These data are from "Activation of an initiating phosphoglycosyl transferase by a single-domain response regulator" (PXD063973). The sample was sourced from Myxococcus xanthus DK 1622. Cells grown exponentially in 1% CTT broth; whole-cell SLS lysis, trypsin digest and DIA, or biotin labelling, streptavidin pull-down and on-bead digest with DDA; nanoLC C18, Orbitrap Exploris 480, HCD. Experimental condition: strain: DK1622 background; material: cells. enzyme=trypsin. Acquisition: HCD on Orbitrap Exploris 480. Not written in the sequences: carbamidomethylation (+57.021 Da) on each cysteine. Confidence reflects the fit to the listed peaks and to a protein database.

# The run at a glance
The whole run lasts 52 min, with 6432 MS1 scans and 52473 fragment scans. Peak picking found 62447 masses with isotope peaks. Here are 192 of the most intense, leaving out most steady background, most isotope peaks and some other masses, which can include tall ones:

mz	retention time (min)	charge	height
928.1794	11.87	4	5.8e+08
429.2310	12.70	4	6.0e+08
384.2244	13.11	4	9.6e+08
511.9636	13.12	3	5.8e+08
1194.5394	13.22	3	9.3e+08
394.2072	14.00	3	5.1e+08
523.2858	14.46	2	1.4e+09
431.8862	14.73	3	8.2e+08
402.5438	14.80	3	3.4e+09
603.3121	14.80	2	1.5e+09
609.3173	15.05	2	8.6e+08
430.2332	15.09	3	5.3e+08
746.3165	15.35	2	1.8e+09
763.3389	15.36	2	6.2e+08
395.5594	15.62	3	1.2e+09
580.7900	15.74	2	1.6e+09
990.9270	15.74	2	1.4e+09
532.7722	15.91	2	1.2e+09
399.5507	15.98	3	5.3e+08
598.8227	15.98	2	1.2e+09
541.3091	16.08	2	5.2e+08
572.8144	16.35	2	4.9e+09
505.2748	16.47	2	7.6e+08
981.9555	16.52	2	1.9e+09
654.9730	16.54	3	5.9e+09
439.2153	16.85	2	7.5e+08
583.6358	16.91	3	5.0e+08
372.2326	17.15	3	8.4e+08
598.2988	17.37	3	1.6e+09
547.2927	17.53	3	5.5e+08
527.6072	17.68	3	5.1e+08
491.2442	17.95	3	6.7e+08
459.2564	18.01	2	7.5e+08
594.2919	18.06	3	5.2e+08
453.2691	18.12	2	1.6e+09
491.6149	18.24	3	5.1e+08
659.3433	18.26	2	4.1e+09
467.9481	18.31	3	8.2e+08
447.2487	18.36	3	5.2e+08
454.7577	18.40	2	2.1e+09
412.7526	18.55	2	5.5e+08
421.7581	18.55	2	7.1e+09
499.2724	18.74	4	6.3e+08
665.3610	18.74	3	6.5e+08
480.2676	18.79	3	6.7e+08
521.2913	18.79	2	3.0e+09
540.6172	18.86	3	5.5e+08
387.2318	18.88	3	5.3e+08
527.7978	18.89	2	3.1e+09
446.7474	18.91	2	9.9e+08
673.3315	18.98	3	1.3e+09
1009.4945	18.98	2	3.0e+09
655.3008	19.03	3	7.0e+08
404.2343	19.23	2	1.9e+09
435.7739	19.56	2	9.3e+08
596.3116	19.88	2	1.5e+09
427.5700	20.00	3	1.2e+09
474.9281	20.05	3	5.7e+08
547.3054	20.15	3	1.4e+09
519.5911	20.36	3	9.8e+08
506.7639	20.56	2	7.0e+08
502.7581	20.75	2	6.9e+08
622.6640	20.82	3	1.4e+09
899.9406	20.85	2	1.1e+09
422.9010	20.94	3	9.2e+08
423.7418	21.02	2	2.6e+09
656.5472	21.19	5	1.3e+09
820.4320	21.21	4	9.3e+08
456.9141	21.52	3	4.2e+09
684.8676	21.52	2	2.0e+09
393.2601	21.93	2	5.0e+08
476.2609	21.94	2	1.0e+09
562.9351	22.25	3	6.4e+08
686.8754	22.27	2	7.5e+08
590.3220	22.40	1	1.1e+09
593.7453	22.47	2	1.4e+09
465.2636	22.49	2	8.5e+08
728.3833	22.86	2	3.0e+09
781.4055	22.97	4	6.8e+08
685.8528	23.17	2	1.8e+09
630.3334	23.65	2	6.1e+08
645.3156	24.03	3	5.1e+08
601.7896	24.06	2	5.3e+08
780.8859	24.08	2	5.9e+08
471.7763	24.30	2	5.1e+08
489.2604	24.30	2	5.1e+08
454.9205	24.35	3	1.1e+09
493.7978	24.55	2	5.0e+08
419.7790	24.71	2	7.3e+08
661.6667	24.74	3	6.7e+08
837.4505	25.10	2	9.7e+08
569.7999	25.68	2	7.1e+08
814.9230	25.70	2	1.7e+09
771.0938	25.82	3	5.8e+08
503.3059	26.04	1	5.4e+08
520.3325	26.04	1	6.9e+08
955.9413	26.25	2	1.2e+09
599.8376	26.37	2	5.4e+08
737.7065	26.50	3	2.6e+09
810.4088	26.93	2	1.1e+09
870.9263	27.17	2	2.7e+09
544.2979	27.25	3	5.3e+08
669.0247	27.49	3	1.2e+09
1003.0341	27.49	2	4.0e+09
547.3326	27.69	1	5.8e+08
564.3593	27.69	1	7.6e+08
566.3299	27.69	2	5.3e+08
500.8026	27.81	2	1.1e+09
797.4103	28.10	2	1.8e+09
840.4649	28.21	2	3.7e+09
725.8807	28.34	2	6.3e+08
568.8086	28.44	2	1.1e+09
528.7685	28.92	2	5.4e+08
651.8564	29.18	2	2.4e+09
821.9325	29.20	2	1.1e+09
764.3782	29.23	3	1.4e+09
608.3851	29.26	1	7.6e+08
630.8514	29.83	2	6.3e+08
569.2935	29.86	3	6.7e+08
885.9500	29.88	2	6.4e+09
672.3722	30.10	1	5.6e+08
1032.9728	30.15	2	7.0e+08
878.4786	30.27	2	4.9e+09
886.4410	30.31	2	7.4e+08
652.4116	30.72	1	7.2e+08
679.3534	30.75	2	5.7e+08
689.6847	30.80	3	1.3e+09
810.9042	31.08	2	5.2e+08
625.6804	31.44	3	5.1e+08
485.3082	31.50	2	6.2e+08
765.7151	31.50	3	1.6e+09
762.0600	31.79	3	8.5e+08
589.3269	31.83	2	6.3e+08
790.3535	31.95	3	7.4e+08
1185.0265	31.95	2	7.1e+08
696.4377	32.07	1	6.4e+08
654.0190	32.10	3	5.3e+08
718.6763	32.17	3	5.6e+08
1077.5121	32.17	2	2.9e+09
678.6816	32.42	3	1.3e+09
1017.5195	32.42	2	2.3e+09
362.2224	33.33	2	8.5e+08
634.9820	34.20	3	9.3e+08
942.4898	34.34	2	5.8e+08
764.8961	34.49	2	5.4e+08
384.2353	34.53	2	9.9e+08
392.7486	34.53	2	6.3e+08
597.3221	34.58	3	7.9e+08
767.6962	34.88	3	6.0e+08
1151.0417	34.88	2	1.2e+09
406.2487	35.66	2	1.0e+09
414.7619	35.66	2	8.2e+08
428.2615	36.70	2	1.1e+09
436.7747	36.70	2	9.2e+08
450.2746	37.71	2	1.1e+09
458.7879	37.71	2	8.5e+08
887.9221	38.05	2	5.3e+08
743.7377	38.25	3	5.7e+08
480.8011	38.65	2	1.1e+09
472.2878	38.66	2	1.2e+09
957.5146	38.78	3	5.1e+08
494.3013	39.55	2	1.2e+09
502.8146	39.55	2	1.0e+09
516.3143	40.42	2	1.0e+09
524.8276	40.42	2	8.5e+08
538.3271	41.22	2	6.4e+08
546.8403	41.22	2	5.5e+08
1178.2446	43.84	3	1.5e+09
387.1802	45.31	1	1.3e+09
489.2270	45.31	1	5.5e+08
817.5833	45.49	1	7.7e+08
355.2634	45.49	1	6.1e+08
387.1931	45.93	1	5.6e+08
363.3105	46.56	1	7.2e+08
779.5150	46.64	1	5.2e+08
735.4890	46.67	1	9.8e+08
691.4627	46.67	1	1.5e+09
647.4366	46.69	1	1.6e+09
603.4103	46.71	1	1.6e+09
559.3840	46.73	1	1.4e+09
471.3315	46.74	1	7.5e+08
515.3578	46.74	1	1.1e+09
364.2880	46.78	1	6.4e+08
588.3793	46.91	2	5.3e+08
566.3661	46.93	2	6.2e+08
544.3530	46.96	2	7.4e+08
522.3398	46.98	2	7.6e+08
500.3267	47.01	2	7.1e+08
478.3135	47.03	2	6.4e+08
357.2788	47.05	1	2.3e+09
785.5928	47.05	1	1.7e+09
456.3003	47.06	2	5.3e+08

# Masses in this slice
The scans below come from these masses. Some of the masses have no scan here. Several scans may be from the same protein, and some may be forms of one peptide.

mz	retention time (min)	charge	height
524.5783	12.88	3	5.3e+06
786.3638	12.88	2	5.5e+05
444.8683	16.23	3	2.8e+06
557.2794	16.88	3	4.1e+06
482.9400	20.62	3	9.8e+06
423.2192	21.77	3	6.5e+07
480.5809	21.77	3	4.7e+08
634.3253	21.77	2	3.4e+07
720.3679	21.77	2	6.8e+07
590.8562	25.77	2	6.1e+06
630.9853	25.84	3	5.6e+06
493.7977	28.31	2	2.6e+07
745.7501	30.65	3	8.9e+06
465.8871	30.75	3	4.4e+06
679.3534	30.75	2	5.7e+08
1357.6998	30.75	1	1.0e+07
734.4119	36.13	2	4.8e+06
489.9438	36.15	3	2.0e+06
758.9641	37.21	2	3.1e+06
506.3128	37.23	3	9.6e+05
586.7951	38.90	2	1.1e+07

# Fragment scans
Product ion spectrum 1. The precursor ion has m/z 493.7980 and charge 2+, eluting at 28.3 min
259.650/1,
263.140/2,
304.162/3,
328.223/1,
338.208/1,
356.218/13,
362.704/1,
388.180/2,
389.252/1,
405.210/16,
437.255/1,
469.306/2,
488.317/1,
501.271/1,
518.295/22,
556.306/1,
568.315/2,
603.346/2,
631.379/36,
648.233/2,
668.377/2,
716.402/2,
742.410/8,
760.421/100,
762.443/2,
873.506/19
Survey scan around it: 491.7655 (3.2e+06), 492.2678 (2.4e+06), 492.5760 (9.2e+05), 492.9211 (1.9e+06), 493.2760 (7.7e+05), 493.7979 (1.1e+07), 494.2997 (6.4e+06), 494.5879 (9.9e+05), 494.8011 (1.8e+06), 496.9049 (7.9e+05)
Labelled peaks:
  304.16 y2 +ER
  405.21 y3 +T
  518.30 y4 +L
  259.65 y4++
  631.38 y5 +L
  760.42 y6 +E
  873.51 y7 +L
  437.26 y7++
  356.22 b3 +LLE
  469.31 b4 +L
  388.18 y3-NH3
  501.27 y4-NH3
  742.41 y6-H2O
  338.21 b3-H2O
  328.22 a3
Suggested sequence: LLELLTER (prob. 0.99)

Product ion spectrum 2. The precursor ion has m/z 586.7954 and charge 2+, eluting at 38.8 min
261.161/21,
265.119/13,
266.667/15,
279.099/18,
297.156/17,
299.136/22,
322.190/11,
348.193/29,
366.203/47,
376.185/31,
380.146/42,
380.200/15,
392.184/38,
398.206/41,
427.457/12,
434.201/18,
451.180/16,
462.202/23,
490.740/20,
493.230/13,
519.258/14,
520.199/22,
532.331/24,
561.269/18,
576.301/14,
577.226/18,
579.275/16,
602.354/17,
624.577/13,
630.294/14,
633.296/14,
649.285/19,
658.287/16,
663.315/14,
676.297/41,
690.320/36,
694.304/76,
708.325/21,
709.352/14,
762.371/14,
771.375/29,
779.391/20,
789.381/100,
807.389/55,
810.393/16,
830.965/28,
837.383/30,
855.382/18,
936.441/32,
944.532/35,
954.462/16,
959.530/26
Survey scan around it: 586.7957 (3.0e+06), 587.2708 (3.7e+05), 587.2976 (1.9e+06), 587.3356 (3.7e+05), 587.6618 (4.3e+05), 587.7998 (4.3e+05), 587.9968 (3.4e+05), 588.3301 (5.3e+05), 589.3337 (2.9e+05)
Labelled peaks:
  366.20 y3 +FSL
  579.28 b6
  694.30 b7 +D
  807.39 b8 +L
  954.46 b9 +F
  348.19 y3-H2O
  576.30 y5-H2O
  297.16 b4-H2O
  398.21 b5-H2O
  561.27 b6-H2O
  676.30 b7-H2O
  789.38 b8-H2O
  936.44 b9-H2O
  779.39 a8
  376.19 internal-DLF
  380.15 internal-TYD
  392.18 internal-YDL
  451.18 internal-ATYD
  493.23 internal-TYDL
Suggested sequence: VGSATYDLFSL (prob. 0.70)

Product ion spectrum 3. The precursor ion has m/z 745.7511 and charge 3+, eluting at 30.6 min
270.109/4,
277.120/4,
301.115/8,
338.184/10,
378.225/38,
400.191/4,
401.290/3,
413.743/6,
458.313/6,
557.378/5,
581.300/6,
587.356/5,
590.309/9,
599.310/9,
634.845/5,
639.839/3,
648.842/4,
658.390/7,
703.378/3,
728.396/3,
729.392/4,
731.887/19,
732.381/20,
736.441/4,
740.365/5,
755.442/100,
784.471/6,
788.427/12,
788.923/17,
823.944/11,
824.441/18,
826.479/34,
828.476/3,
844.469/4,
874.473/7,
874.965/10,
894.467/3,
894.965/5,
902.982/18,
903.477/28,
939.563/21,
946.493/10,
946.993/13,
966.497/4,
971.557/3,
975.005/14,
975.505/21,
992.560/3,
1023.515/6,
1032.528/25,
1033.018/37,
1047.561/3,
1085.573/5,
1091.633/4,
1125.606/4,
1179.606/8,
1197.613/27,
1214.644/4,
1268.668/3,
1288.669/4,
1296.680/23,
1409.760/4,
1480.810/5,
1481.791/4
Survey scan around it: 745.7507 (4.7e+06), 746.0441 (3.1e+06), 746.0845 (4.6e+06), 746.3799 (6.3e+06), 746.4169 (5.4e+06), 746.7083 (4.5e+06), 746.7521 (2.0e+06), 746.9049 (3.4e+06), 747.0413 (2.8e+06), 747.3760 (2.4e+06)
Labelled peaks:
  458.31 y4
  587.36 y5 +E
  658.39 y6 +A
  755.44 y7 +P
  378.23 y7++
  826.48 y8 +A
  413.74 y8++
  939.56 y9 +L
  736.44 b7
  1197.61 b12
  599.31 b12++
  1296.68 b13 +V
  648.84 b13++
  1409.76 b14 +L
  1480.81 b15 +A
  1481.79 y15-H2O
  1179.61 b12-H2O
  590.31 b12-H2O++
  639.84 b13-H2O++
  338.18 internal-VTH
Suggested sequence: VLSVTHVDTSTGVLAPAEALVR (prob. 0.90)

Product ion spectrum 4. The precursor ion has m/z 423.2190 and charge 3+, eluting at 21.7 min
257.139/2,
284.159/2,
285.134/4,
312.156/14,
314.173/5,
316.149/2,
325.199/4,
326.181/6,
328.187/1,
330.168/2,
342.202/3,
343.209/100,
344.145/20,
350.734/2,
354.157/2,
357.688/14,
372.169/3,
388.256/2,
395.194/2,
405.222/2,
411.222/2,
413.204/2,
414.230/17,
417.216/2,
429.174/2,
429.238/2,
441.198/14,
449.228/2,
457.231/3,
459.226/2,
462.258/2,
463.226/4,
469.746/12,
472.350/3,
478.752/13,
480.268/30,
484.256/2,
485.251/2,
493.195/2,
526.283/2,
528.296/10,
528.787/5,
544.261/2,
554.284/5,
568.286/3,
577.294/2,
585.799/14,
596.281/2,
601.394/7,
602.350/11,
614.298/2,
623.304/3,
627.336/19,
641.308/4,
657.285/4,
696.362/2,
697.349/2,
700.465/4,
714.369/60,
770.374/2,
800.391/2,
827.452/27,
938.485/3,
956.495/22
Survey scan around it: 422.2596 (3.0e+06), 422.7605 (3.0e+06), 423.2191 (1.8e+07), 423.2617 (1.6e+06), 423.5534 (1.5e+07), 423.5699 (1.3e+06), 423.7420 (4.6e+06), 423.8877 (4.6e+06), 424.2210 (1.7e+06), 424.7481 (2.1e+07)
Labelled peaks:
  343.21 y3 +PAR
  480.27 y4 +H
  627.34 y5 +F
  314.17 y5++
  714.37 y6 +S
  357.69 y6++
  827.45 y7 +I
  414.23 y7++
  956.50 y8 +E
  478.75 y8++
  585.80 y10++ +DV
  312.16 b3 +PDV
  441.20 b4 +E
  554.28 b5 +I
  463.23 b8++ +SFH
  325.20 y3-H2O
  326.18 y3-NH3
  462.26 y4-H2O
  696.36 y6-H2O
  697.35 y6-NH3
  405.22 y7-H2O++
  938.49 y8-H2O
  469.75 y8-H2O++
  623.30 b6-H2O
  770.37 b7-H2O
  284.16 a3
  413.20 a4
  417.22 precursor-H2O+++
  257.14 internal-FH-CO
  285.13 internal-FH
  330.17 internal-EIS
  342.20 internal-VEI
  344.15 internal-DVE
  354.16 internal-SFH-H2O
  372.17 internal-SFH
  429.24 internal-VEIS
  457.23 internal-DVEI
  485.25 internal-ISFH
Suggested sequence: PDVEISFHPAR (prob. 0.99)

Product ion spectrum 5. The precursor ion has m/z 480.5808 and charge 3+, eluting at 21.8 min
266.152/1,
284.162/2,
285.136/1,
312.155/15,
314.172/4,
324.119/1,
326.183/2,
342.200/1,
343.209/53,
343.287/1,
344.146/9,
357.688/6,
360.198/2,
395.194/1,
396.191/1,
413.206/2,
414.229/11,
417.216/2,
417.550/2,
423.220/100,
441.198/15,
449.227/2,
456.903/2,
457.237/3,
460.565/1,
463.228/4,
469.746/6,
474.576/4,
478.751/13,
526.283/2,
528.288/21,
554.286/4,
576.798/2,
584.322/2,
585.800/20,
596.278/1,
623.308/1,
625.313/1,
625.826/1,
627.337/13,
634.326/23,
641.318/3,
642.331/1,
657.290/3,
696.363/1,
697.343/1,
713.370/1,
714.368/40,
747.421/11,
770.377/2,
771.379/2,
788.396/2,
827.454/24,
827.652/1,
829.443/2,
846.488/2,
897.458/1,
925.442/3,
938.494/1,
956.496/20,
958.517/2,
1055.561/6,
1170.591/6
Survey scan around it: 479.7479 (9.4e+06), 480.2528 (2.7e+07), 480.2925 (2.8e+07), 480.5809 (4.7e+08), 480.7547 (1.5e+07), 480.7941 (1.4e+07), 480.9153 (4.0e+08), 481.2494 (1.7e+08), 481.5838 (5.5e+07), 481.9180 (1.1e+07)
Relative to scan 4, the neutral mass is about 172.09 Da heavier. The two peak together, so the shorter may have broken off the longer in the ion source. The peaks in common include that scan's y5++, y6, y6++, y7, y7++, y8, y8++ and y10++.
Labelled peaks:
  343.21 y3 +PAR
  627.34 y5 +FH
  314.17 y5++
  714.37 y6 +S
  357.69 y6++
  827.45 y7 +I
  414.23 y7++
  956.50 y8 +E
  478.75 y8++
  1055.56 y9 +V
  528.29 y9++
  1170.59 y10 +D
  585.80 y10++
  634.33 y11++ +P
  423.22 y11+++
  456.90 y12+++ +T
  326.18 y3-NH3
  696.36 y6-H2O
  697.34 y6-NH3
  469.75 y8-H2O++
  576.80 y10-H2O++
  474.58 precursor-H2O+++
  285.14 internal-FH
  312.16 internal-PDV
  342.20 internal-VEI
  344.15 internal-DVE
  413.21 internal-TPDV
  441.20 internal-PDVE
  554.29 internal-PDVEI
  641.32 internal-PDVEIS
Suggested sequence: ATPDVEISFHPAR (prob. 0.99)

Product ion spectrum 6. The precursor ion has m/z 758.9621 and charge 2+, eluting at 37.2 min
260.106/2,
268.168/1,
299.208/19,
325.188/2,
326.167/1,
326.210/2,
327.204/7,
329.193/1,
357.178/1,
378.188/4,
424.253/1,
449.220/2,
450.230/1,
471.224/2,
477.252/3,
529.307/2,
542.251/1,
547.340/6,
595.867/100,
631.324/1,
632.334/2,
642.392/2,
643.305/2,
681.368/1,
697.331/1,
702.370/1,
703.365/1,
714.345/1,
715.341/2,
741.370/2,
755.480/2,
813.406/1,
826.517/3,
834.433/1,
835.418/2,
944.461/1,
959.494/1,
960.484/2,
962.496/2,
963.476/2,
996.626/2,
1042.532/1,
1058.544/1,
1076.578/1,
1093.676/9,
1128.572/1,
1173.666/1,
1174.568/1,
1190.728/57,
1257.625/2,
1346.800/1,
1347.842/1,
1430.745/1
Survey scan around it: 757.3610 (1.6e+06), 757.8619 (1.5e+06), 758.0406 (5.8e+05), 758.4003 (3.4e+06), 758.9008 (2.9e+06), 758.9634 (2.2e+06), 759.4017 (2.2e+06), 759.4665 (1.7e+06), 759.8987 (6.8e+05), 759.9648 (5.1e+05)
Labelled peaks:
  329.19 y3 +GPR
  529.31 y5 +TV
  642.39 y6 +L
  755.48 y7 +L
  826.52 y8 +A
  996.63 y10 +GL
  1093.68 y11 +P
  547.34 y11++
  1190.73 y12 +P
  595.87 y12++
  1346.80 y14 +GV
  327.20 b4
  424.25 b5 +P
  299.21 a4
  268.17 internal-PGL
Suggested sequence: AVGVPPGLALLTVGPR (prob. 0.99)

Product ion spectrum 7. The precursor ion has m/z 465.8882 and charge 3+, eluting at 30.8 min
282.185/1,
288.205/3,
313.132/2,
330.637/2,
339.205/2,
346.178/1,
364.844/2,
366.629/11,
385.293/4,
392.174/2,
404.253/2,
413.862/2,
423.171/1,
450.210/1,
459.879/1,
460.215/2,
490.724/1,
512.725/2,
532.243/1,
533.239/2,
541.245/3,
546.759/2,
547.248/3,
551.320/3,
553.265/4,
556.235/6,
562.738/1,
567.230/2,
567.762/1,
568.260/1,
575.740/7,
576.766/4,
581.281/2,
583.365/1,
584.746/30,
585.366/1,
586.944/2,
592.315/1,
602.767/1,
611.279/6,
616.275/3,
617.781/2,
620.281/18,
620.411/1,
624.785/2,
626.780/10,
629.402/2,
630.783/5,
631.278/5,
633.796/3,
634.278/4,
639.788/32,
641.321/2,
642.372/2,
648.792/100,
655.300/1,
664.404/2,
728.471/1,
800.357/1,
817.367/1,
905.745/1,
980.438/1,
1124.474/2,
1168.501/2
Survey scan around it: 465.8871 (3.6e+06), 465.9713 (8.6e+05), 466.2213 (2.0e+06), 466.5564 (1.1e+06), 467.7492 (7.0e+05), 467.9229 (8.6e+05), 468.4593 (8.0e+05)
Labelled peaks:
  404.25 y4
  551.32 y5 +F
  664.40 y6 +L
  817.37 y7 +D[+37.9469]
  980.44 y8 +Y
  490.72 y8++
  541.25 y9++ +T
  576.77 y10++ +A
  620.28 y11++ +S
  648.79 y12++ +G
  800.36 y7-NH3
  532.24 y9-H2O++
  567.76 y10-H2O++
  568.26 y10-NH3++
  611.28 y11-H2O++
  639.79 y12-H2O++
  459.88 precursor-H2O+++
  460.22 precursor-NH3+++
Suggested sequence: VGSATYDLFSLGK + a calcium ion in place of two protons (+37.947 Da) (site open) (prob. 0.90)

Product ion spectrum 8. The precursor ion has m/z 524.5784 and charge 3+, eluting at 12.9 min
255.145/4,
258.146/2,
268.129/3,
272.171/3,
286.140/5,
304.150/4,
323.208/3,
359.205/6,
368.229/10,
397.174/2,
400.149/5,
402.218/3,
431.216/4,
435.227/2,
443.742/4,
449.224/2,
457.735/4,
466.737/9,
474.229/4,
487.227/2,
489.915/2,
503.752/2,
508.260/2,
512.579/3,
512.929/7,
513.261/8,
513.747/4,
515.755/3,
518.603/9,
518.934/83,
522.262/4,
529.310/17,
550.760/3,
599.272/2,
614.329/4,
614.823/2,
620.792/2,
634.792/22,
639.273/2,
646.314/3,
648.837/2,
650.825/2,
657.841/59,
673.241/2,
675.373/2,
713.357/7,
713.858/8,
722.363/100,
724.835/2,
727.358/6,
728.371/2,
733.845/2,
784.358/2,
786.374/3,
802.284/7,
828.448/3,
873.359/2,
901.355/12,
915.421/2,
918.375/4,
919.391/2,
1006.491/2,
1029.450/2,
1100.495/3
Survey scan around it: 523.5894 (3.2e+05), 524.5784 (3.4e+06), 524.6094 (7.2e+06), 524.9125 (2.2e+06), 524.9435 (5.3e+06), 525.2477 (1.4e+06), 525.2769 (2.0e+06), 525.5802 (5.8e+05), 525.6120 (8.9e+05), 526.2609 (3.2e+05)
Labelled peaks:
  304.15 y3 +PTS
  400.15 b3 +MMH
  673.24 b6 +GTD
  802.28 b7 +E
  901.36 b8 +V
  1029.45 b9 +K
  599.27 b11++ +PA
  634.79 b12++ +A
  733.85 b14++ +PT
  286.14 y3-H2O
  646.31 y13-H2O++
  724.84 b14-H2O++
  873.36 a8
Suggested sequence: MMHGTDEVKPAAPTS (prob. 0.90)

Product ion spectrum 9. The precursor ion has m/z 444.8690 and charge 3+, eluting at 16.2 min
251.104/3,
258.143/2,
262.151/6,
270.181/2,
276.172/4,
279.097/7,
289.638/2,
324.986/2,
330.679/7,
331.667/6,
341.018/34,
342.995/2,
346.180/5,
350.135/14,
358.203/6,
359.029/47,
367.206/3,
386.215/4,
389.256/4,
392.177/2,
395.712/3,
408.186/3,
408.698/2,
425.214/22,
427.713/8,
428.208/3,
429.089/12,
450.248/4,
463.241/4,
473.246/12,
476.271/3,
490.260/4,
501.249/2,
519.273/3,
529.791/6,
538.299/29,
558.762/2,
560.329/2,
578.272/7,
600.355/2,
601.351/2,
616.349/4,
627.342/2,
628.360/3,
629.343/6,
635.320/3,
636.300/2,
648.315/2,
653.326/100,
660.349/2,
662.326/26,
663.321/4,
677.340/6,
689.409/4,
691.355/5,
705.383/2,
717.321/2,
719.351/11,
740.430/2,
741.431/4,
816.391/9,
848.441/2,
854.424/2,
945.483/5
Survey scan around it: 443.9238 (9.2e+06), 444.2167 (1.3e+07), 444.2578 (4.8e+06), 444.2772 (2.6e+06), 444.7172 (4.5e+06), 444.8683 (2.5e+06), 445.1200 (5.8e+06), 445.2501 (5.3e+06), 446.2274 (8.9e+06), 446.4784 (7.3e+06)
Labelled peaks:
  463.24 y3 +CKR
  578.27 y4 +D
  289.64 y4++
  691.36 y5 +I
  346.18 y5++
  854.42 y6 +Y
  427.71 y6++
  501.25 y7++ +F
  558.76 y8++ +D
Suggested sequence: ESDFYIDCKR (prob. 0.90)

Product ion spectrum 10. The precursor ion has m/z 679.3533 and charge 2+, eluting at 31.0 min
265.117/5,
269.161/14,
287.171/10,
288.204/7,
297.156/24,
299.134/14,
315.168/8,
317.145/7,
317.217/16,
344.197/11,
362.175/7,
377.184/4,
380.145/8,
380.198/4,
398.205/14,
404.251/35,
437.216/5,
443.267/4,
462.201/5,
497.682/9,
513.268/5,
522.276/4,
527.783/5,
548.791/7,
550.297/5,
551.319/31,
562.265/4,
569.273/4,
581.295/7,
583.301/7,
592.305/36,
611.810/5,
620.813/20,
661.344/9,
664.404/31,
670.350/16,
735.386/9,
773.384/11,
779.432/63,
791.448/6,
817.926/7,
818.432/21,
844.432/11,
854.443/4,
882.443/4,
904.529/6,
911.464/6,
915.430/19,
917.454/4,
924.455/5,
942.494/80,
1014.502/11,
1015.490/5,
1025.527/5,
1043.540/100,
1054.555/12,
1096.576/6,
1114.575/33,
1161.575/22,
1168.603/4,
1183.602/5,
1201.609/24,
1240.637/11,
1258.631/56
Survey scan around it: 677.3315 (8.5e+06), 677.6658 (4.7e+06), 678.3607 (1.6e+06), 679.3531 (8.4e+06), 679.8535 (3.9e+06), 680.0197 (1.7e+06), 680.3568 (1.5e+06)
Compared with scan 7, this peptide measures about 37.95 Da lighter. Shared peaks include scan 7's y4, y5 and y6. Moved by the same mass, divided by the ion's charge: scan 7's y7 to 779.43, y8 to 942.49, y9++ to 522.28.
Labelled peaks:
  317.22 y3 +LGK
  404.25 y4 +S
  551.32 y5 +F
  664.40 y6 +L
  779.43 y7 +D
  942.49 y8 +Y
  1043.54 y9 +T
  522.28 y9++
  1114.58 y10 +A
  1201.61 y11 +S
  1258.63 y12 +G
  315.17 b4
  1025.53 y9-H2O
  513.27 y9-H2O++
  1096.58 y10-H2O
  548.79 y10-H2O++
  1183.60 y11-H2O
  592.31 y11-H2O++
  620.81 y12-H2O++
  297.16 b4-H2O
  398.21 b5-H2O
  287.17 a4
  670.35 precursor-H2O++
  265.12 internal-TY
  317.15 internal-GSAT
  380.15 internal-TYD
Suggested sequence: VGSATYDLFSLGK (prob. 0.99)

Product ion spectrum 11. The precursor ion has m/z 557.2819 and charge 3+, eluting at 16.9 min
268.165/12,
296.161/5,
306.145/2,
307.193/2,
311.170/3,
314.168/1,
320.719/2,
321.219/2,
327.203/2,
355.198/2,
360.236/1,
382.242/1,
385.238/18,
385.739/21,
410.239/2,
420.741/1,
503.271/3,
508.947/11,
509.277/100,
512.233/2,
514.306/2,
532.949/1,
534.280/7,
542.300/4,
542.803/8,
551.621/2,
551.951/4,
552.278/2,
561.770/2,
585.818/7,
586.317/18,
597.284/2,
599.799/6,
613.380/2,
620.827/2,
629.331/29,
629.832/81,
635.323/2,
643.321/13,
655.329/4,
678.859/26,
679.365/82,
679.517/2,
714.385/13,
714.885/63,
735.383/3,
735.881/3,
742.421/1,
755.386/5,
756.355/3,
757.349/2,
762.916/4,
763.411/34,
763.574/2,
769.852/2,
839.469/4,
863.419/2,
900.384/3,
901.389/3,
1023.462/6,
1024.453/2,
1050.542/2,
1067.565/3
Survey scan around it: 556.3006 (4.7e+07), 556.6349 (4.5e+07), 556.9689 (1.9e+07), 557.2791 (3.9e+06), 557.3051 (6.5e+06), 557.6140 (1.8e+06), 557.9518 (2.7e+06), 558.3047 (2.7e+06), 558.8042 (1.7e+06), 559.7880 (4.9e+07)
Labelled peaks:
  742.42 y6
  839.47 y7 +P
  1067.57 y10 +GGN
  534.28 y10++
  599.80 y11++ +M
  643.32 y12++ +S
  735.38 y14++ +LA
  314.17 b3 +EAL
  1050.54 y10-NH3
  296.16 b3-H2O
  735.88 y14++ iso1
Suggested sequence: EALASMGGNPDKINPR (prob. 0.90)

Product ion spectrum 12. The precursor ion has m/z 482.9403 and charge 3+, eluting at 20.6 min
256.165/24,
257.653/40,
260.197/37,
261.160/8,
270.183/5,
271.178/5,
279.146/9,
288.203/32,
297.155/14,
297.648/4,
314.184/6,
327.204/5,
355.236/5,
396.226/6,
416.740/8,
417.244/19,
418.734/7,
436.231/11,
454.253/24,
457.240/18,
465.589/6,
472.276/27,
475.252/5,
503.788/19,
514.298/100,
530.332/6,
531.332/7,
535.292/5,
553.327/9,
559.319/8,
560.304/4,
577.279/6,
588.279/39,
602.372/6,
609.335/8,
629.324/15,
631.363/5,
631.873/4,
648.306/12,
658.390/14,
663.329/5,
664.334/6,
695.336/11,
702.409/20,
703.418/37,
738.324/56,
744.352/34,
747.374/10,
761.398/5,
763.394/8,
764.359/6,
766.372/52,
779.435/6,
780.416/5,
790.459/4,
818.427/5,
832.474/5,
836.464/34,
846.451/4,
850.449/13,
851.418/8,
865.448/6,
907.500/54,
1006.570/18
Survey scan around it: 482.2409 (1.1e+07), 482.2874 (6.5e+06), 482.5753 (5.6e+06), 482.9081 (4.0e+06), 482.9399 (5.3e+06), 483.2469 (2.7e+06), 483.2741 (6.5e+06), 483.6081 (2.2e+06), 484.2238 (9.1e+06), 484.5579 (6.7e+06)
Labelled peaks:
  260.20 y2 +LK
  472.28 y4 +PD
  609.34 y5 +H
  779.44 y7 +GL
  836.46 y8 +G
  418.73 y8++
  907.50 y9 +A
  454.25 y9++
  1006.57 y10 +V
  503.79 y10++
  553.33 y11++ +V
  631.36 y13++ +GV
  256.17 internal-GVV
  270.18 internal-VVA
  327.20 internal-VVAG
  355.24 internal-GVVV
Suggested sequence: GQGVVVAGGLHPDLK (prob. 0.99)

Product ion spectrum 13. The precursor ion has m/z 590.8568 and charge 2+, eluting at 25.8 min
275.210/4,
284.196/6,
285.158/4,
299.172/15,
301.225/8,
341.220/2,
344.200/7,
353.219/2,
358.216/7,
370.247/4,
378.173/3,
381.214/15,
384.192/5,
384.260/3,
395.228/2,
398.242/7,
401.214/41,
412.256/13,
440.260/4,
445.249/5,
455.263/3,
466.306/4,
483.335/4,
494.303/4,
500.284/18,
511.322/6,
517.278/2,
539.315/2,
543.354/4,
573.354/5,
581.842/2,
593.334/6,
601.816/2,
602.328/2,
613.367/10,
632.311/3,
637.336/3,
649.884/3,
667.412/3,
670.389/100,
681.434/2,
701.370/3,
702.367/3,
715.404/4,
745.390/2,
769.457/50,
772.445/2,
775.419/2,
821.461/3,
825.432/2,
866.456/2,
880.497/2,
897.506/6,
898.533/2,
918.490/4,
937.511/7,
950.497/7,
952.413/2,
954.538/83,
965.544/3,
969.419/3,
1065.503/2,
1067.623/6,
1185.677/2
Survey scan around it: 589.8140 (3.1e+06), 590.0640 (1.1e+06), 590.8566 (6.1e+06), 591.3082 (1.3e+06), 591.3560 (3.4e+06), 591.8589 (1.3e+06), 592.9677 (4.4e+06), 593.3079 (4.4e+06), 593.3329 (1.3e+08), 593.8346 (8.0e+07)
Labelled peaks:
  401.21 y3 +PER
  500.28 y4 +V
  613.37 y5 +L
  670.39 y6 +G
  769.46 y7 +V
  954.54 y9 +GQ
  1067.62 y10 +L
  284.20 b3 +LLG
  412.26 b4 +Q
  511.32 b5 +V
  681.43 b7 +GL
  384.19 y3-NH3
  880.50 y8-NH3
  440.26 y8-H2O++
  937.51 y9-NH3
  395.23 b4-NH3
  494.30 b5-NH3
  384.26 a4
  285.16 internal-GQV
  299.17 internal-LGQ
  398.24 internal-LGQV
Suggested sequence: LLGQVGLVPER (prob. 0.99)

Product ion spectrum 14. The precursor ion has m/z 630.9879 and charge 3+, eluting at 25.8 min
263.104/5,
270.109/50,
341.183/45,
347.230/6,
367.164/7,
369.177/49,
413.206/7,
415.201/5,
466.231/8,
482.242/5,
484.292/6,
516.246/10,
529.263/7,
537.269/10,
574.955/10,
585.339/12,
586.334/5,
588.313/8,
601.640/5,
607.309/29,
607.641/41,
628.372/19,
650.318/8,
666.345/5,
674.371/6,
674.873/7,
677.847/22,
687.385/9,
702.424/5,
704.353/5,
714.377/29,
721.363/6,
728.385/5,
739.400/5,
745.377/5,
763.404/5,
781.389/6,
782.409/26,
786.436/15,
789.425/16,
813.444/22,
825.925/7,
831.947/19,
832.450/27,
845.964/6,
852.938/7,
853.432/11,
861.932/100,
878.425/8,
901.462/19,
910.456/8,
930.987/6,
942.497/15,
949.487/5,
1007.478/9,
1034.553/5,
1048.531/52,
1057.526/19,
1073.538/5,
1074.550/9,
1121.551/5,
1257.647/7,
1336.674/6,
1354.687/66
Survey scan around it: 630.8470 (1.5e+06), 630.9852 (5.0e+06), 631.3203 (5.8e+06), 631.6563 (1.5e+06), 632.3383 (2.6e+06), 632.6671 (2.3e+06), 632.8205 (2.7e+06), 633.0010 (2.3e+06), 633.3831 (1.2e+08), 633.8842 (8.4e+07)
Labelled peaks:
  347.23 y3 +LSK
  484.29 y4 +H
  585.34 y5 +T
  714.38 y6 +E
  813.44 y7 +V
  942.50 y8 +E
  1057.53 y9 +D
  529.26 y9++
  1257.65 y11 +SL
  1354.69 y12 +P
  677.85 y12++
  861.93 y16++
  574.96 y16+++
  910.46 y17++ +P
  607.31 y17+++
  537.27 b6
  721.36 b8 +PS
  1336.67 y12-H2O
  852.94 y16-H2O++
  853.43 y16-NH3++
  901.46 y17-H2O++
  270.11 internal-PGD
  367.16 internal-PPGD
  369.18 internal-PGDV
  413.21 internal-PSLD
  466.23 internal-PPGDV
  607.64 y17+++ iso1
Suggested sequence: APPGDVPSLDEVETHLSK (prob. 0.99)

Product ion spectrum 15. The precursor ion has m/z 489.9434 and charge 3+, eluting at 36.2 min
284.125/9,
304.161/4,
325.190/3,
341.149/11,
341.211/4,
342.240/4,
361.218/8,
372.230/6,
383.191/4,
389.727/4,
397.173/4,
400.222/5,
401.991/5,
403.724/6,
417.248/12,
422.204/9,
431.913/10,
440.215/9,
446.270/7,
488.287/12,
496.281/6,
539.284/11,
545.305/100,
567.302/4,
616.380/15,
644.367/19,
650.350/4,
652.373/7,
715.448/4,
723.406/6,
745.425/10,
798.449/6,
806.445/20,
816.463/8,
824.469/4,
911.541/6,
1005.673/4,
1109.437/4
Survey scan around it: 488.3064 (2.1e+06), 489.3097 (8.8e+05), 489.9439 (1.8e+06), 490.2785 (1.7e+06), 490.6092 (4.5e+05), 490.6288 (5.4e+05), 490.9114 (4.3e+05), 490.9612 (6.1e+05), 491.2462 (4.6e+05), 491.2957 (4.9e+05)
Labelled peaks:
  304.16 y2 +ER
  417.25 y3 +L
  488.29 y4 +A
  545.31 y5 +G
  644.37 y6 +V
  745.43 y7 +T
  816.46 y8 +A
  325.19 b4
  440.22 b5 +D
  539.28 b6 +V
  652.37 b7 +L
  723.41 b8 +A
  400.22 y3-NH3
  798.45 y8-H2O
  911.54 y9-H2O
  422.20 b5-H2O
  806.45 b9-H2O
  284.13 internal-PAD
  341.15 internal-GPAD
  383.19 internal-PADV
  496.28 internal-PADVL
Suggested sequence: VGPADVLATVGALER (prob. 0.99)

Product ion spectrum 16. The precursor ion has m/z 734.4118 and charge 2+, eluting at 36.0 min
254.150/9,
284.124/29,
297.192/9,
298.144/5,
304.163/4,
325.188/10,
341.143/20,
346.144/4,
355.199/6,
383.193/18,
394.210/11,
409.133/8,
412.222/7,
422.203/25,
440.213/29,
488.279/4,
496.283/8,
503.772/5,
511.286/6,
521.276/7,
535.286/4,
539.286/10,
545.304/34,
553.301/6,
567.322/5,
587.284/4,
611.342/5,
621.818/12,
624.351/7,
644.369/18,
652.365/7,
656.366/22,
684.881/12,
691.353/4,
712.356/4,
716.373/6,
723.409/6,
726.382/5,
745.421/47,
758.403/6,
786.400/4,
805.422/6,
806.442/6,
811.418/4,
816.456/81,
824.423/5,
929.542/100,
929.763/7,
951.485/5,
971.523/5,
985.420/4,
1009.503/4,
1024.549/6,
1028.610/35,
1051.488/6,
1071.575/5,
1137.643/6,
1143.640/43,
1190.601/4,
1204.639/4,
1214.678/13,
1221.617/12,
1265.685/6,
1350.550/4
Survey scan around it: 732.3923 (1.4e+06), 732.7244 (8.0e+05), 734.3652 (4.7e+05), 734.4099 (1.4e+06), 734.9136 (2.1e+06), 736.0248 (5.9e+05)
The same neutral mass as scan 15, in a different charge state and at about the same time. The peaks in common include scan 15's b7, b8, y2, y4, y5, y6, y7 and y8.
Labelled peaks:
  304.16 y2 +ER
  488.28 y4 +AL
  545.30 y5 +G
  644.37 y6 +V
  745.42 y7 +T
  816.46 y8 +A
  929.54 y9 +L
  1028.61 y10 +V
  1143.64 y11 +D
  1214.68 y12 +A
  656.37 y13++ +P
  684.88 y14++ +G
  254.15 b3 +VGP
  325.19 b4 +A
  440.21 b5 +D
  539.29 b6 +V
  652.37 b7 +L
  723.41 b8 +A
  422.20 b5-H2O
  521.28 b6-H2O
  806.44 b9-H2O
  297.19 a4
  412.22 a5
  511.29 a6
  284.12 internal-PAD
  341.14 internal-GPAD
  383.19 internal-PADV
Suggested sequence: VGPADVLATVGALER (prob. 0.99)

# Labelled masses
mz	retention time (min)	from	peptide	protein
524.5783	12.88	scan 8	MMHGTDEVKPAAPTS	Proton/peptide symporter family protein (Q1D947)
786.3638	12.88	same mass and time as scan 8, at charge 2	MMHGTDEVKPAAPTS	Proton/peptide symporter family protein (Q1D947)
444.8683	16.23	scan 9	ESDFYIDCKR	pyrE
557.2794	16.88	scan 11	EALASMGGNPDKINPR	a variant or close relative of acnA
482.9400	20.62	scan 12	GQGVVVAGGLHPDLK	Aminotransferase, class V (Q1DFN6)
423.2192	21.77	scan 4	PDVEISFHPAR	acnA
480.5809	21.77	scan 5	ATPDVEISFHPAR	acnA
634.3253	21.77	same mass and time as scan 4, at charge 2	PDVEISFHPAR	acnA
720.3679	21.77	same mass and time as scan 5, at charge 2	ATPDVEISFHPAR	acnA
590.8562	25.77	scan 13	LLGQVGLVPER	Proton/peptide symporter family protein (Q1D947)
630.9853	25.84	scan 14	APPGDVPSLDEVETHLSK	Aminotransferase, class V (Q1DFN6)
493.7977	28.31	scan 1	LLELLTER	pyrE
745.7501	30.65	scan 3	VLSVTHVDTSTGVLAPAEALVR	Aminotransferase, class V (Q1DFN6)
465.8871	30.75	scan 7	VGSATYDLFSLGK with a calcium ion in place of two protons (+37.947 Da); the site is not settled	acnA
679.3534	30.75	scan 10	VGSATYDLFSLGK	acnA
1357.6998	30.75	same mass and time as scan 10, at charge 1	VGSATYDLFSLGK	acnA
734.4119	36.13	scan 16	VGPADVLATVGALER	Aminotransferase, class V (Q1DFN6)
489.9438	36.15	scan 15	VGPADVLATVGALER	Aminotransferase, class V (Q1DFN6)
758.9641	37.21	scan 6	AVGVPPGLALLTVGPR	Aminotransferase, class V (Q1DFN6)
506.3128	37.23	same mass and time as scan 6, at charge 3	AVGVPPGLALLTVGPR	Aminotransferase, class V (Q1DFN6)
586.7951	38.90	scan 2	VGSATYDLFSL (uncertain)	acnA, if the peptide is right

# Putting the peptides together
- Scans 1 and 9: 2 peptides of Orotate phosphoribosyltransferase (pyrE, Q1D3H4). These scans cover residues 12-19 and 33-42 of its 188 residues.
- Scans 3, 6, 12, 14, 15 and 16: 5 peptides of Aminotransferase, class V (MXAN_0256, Q1DFN6). These scans cover residues 108-125, 130-151, 190-205, 321-335 and 347-361 of its 386 residues.
- Scans 4, 5, 7, 10 and 11: 4 peptides of Aconitate hydratase (acnA, Q1DCK3) or of its close relatives. Scan 2 may belong here too.
- Scans 8 and 13: 2 peptides of Proton/peptide symporter family protein (MXAN_2607, Q1D947). These scans cover residues 201-211 and 438-452 of its 462 residues.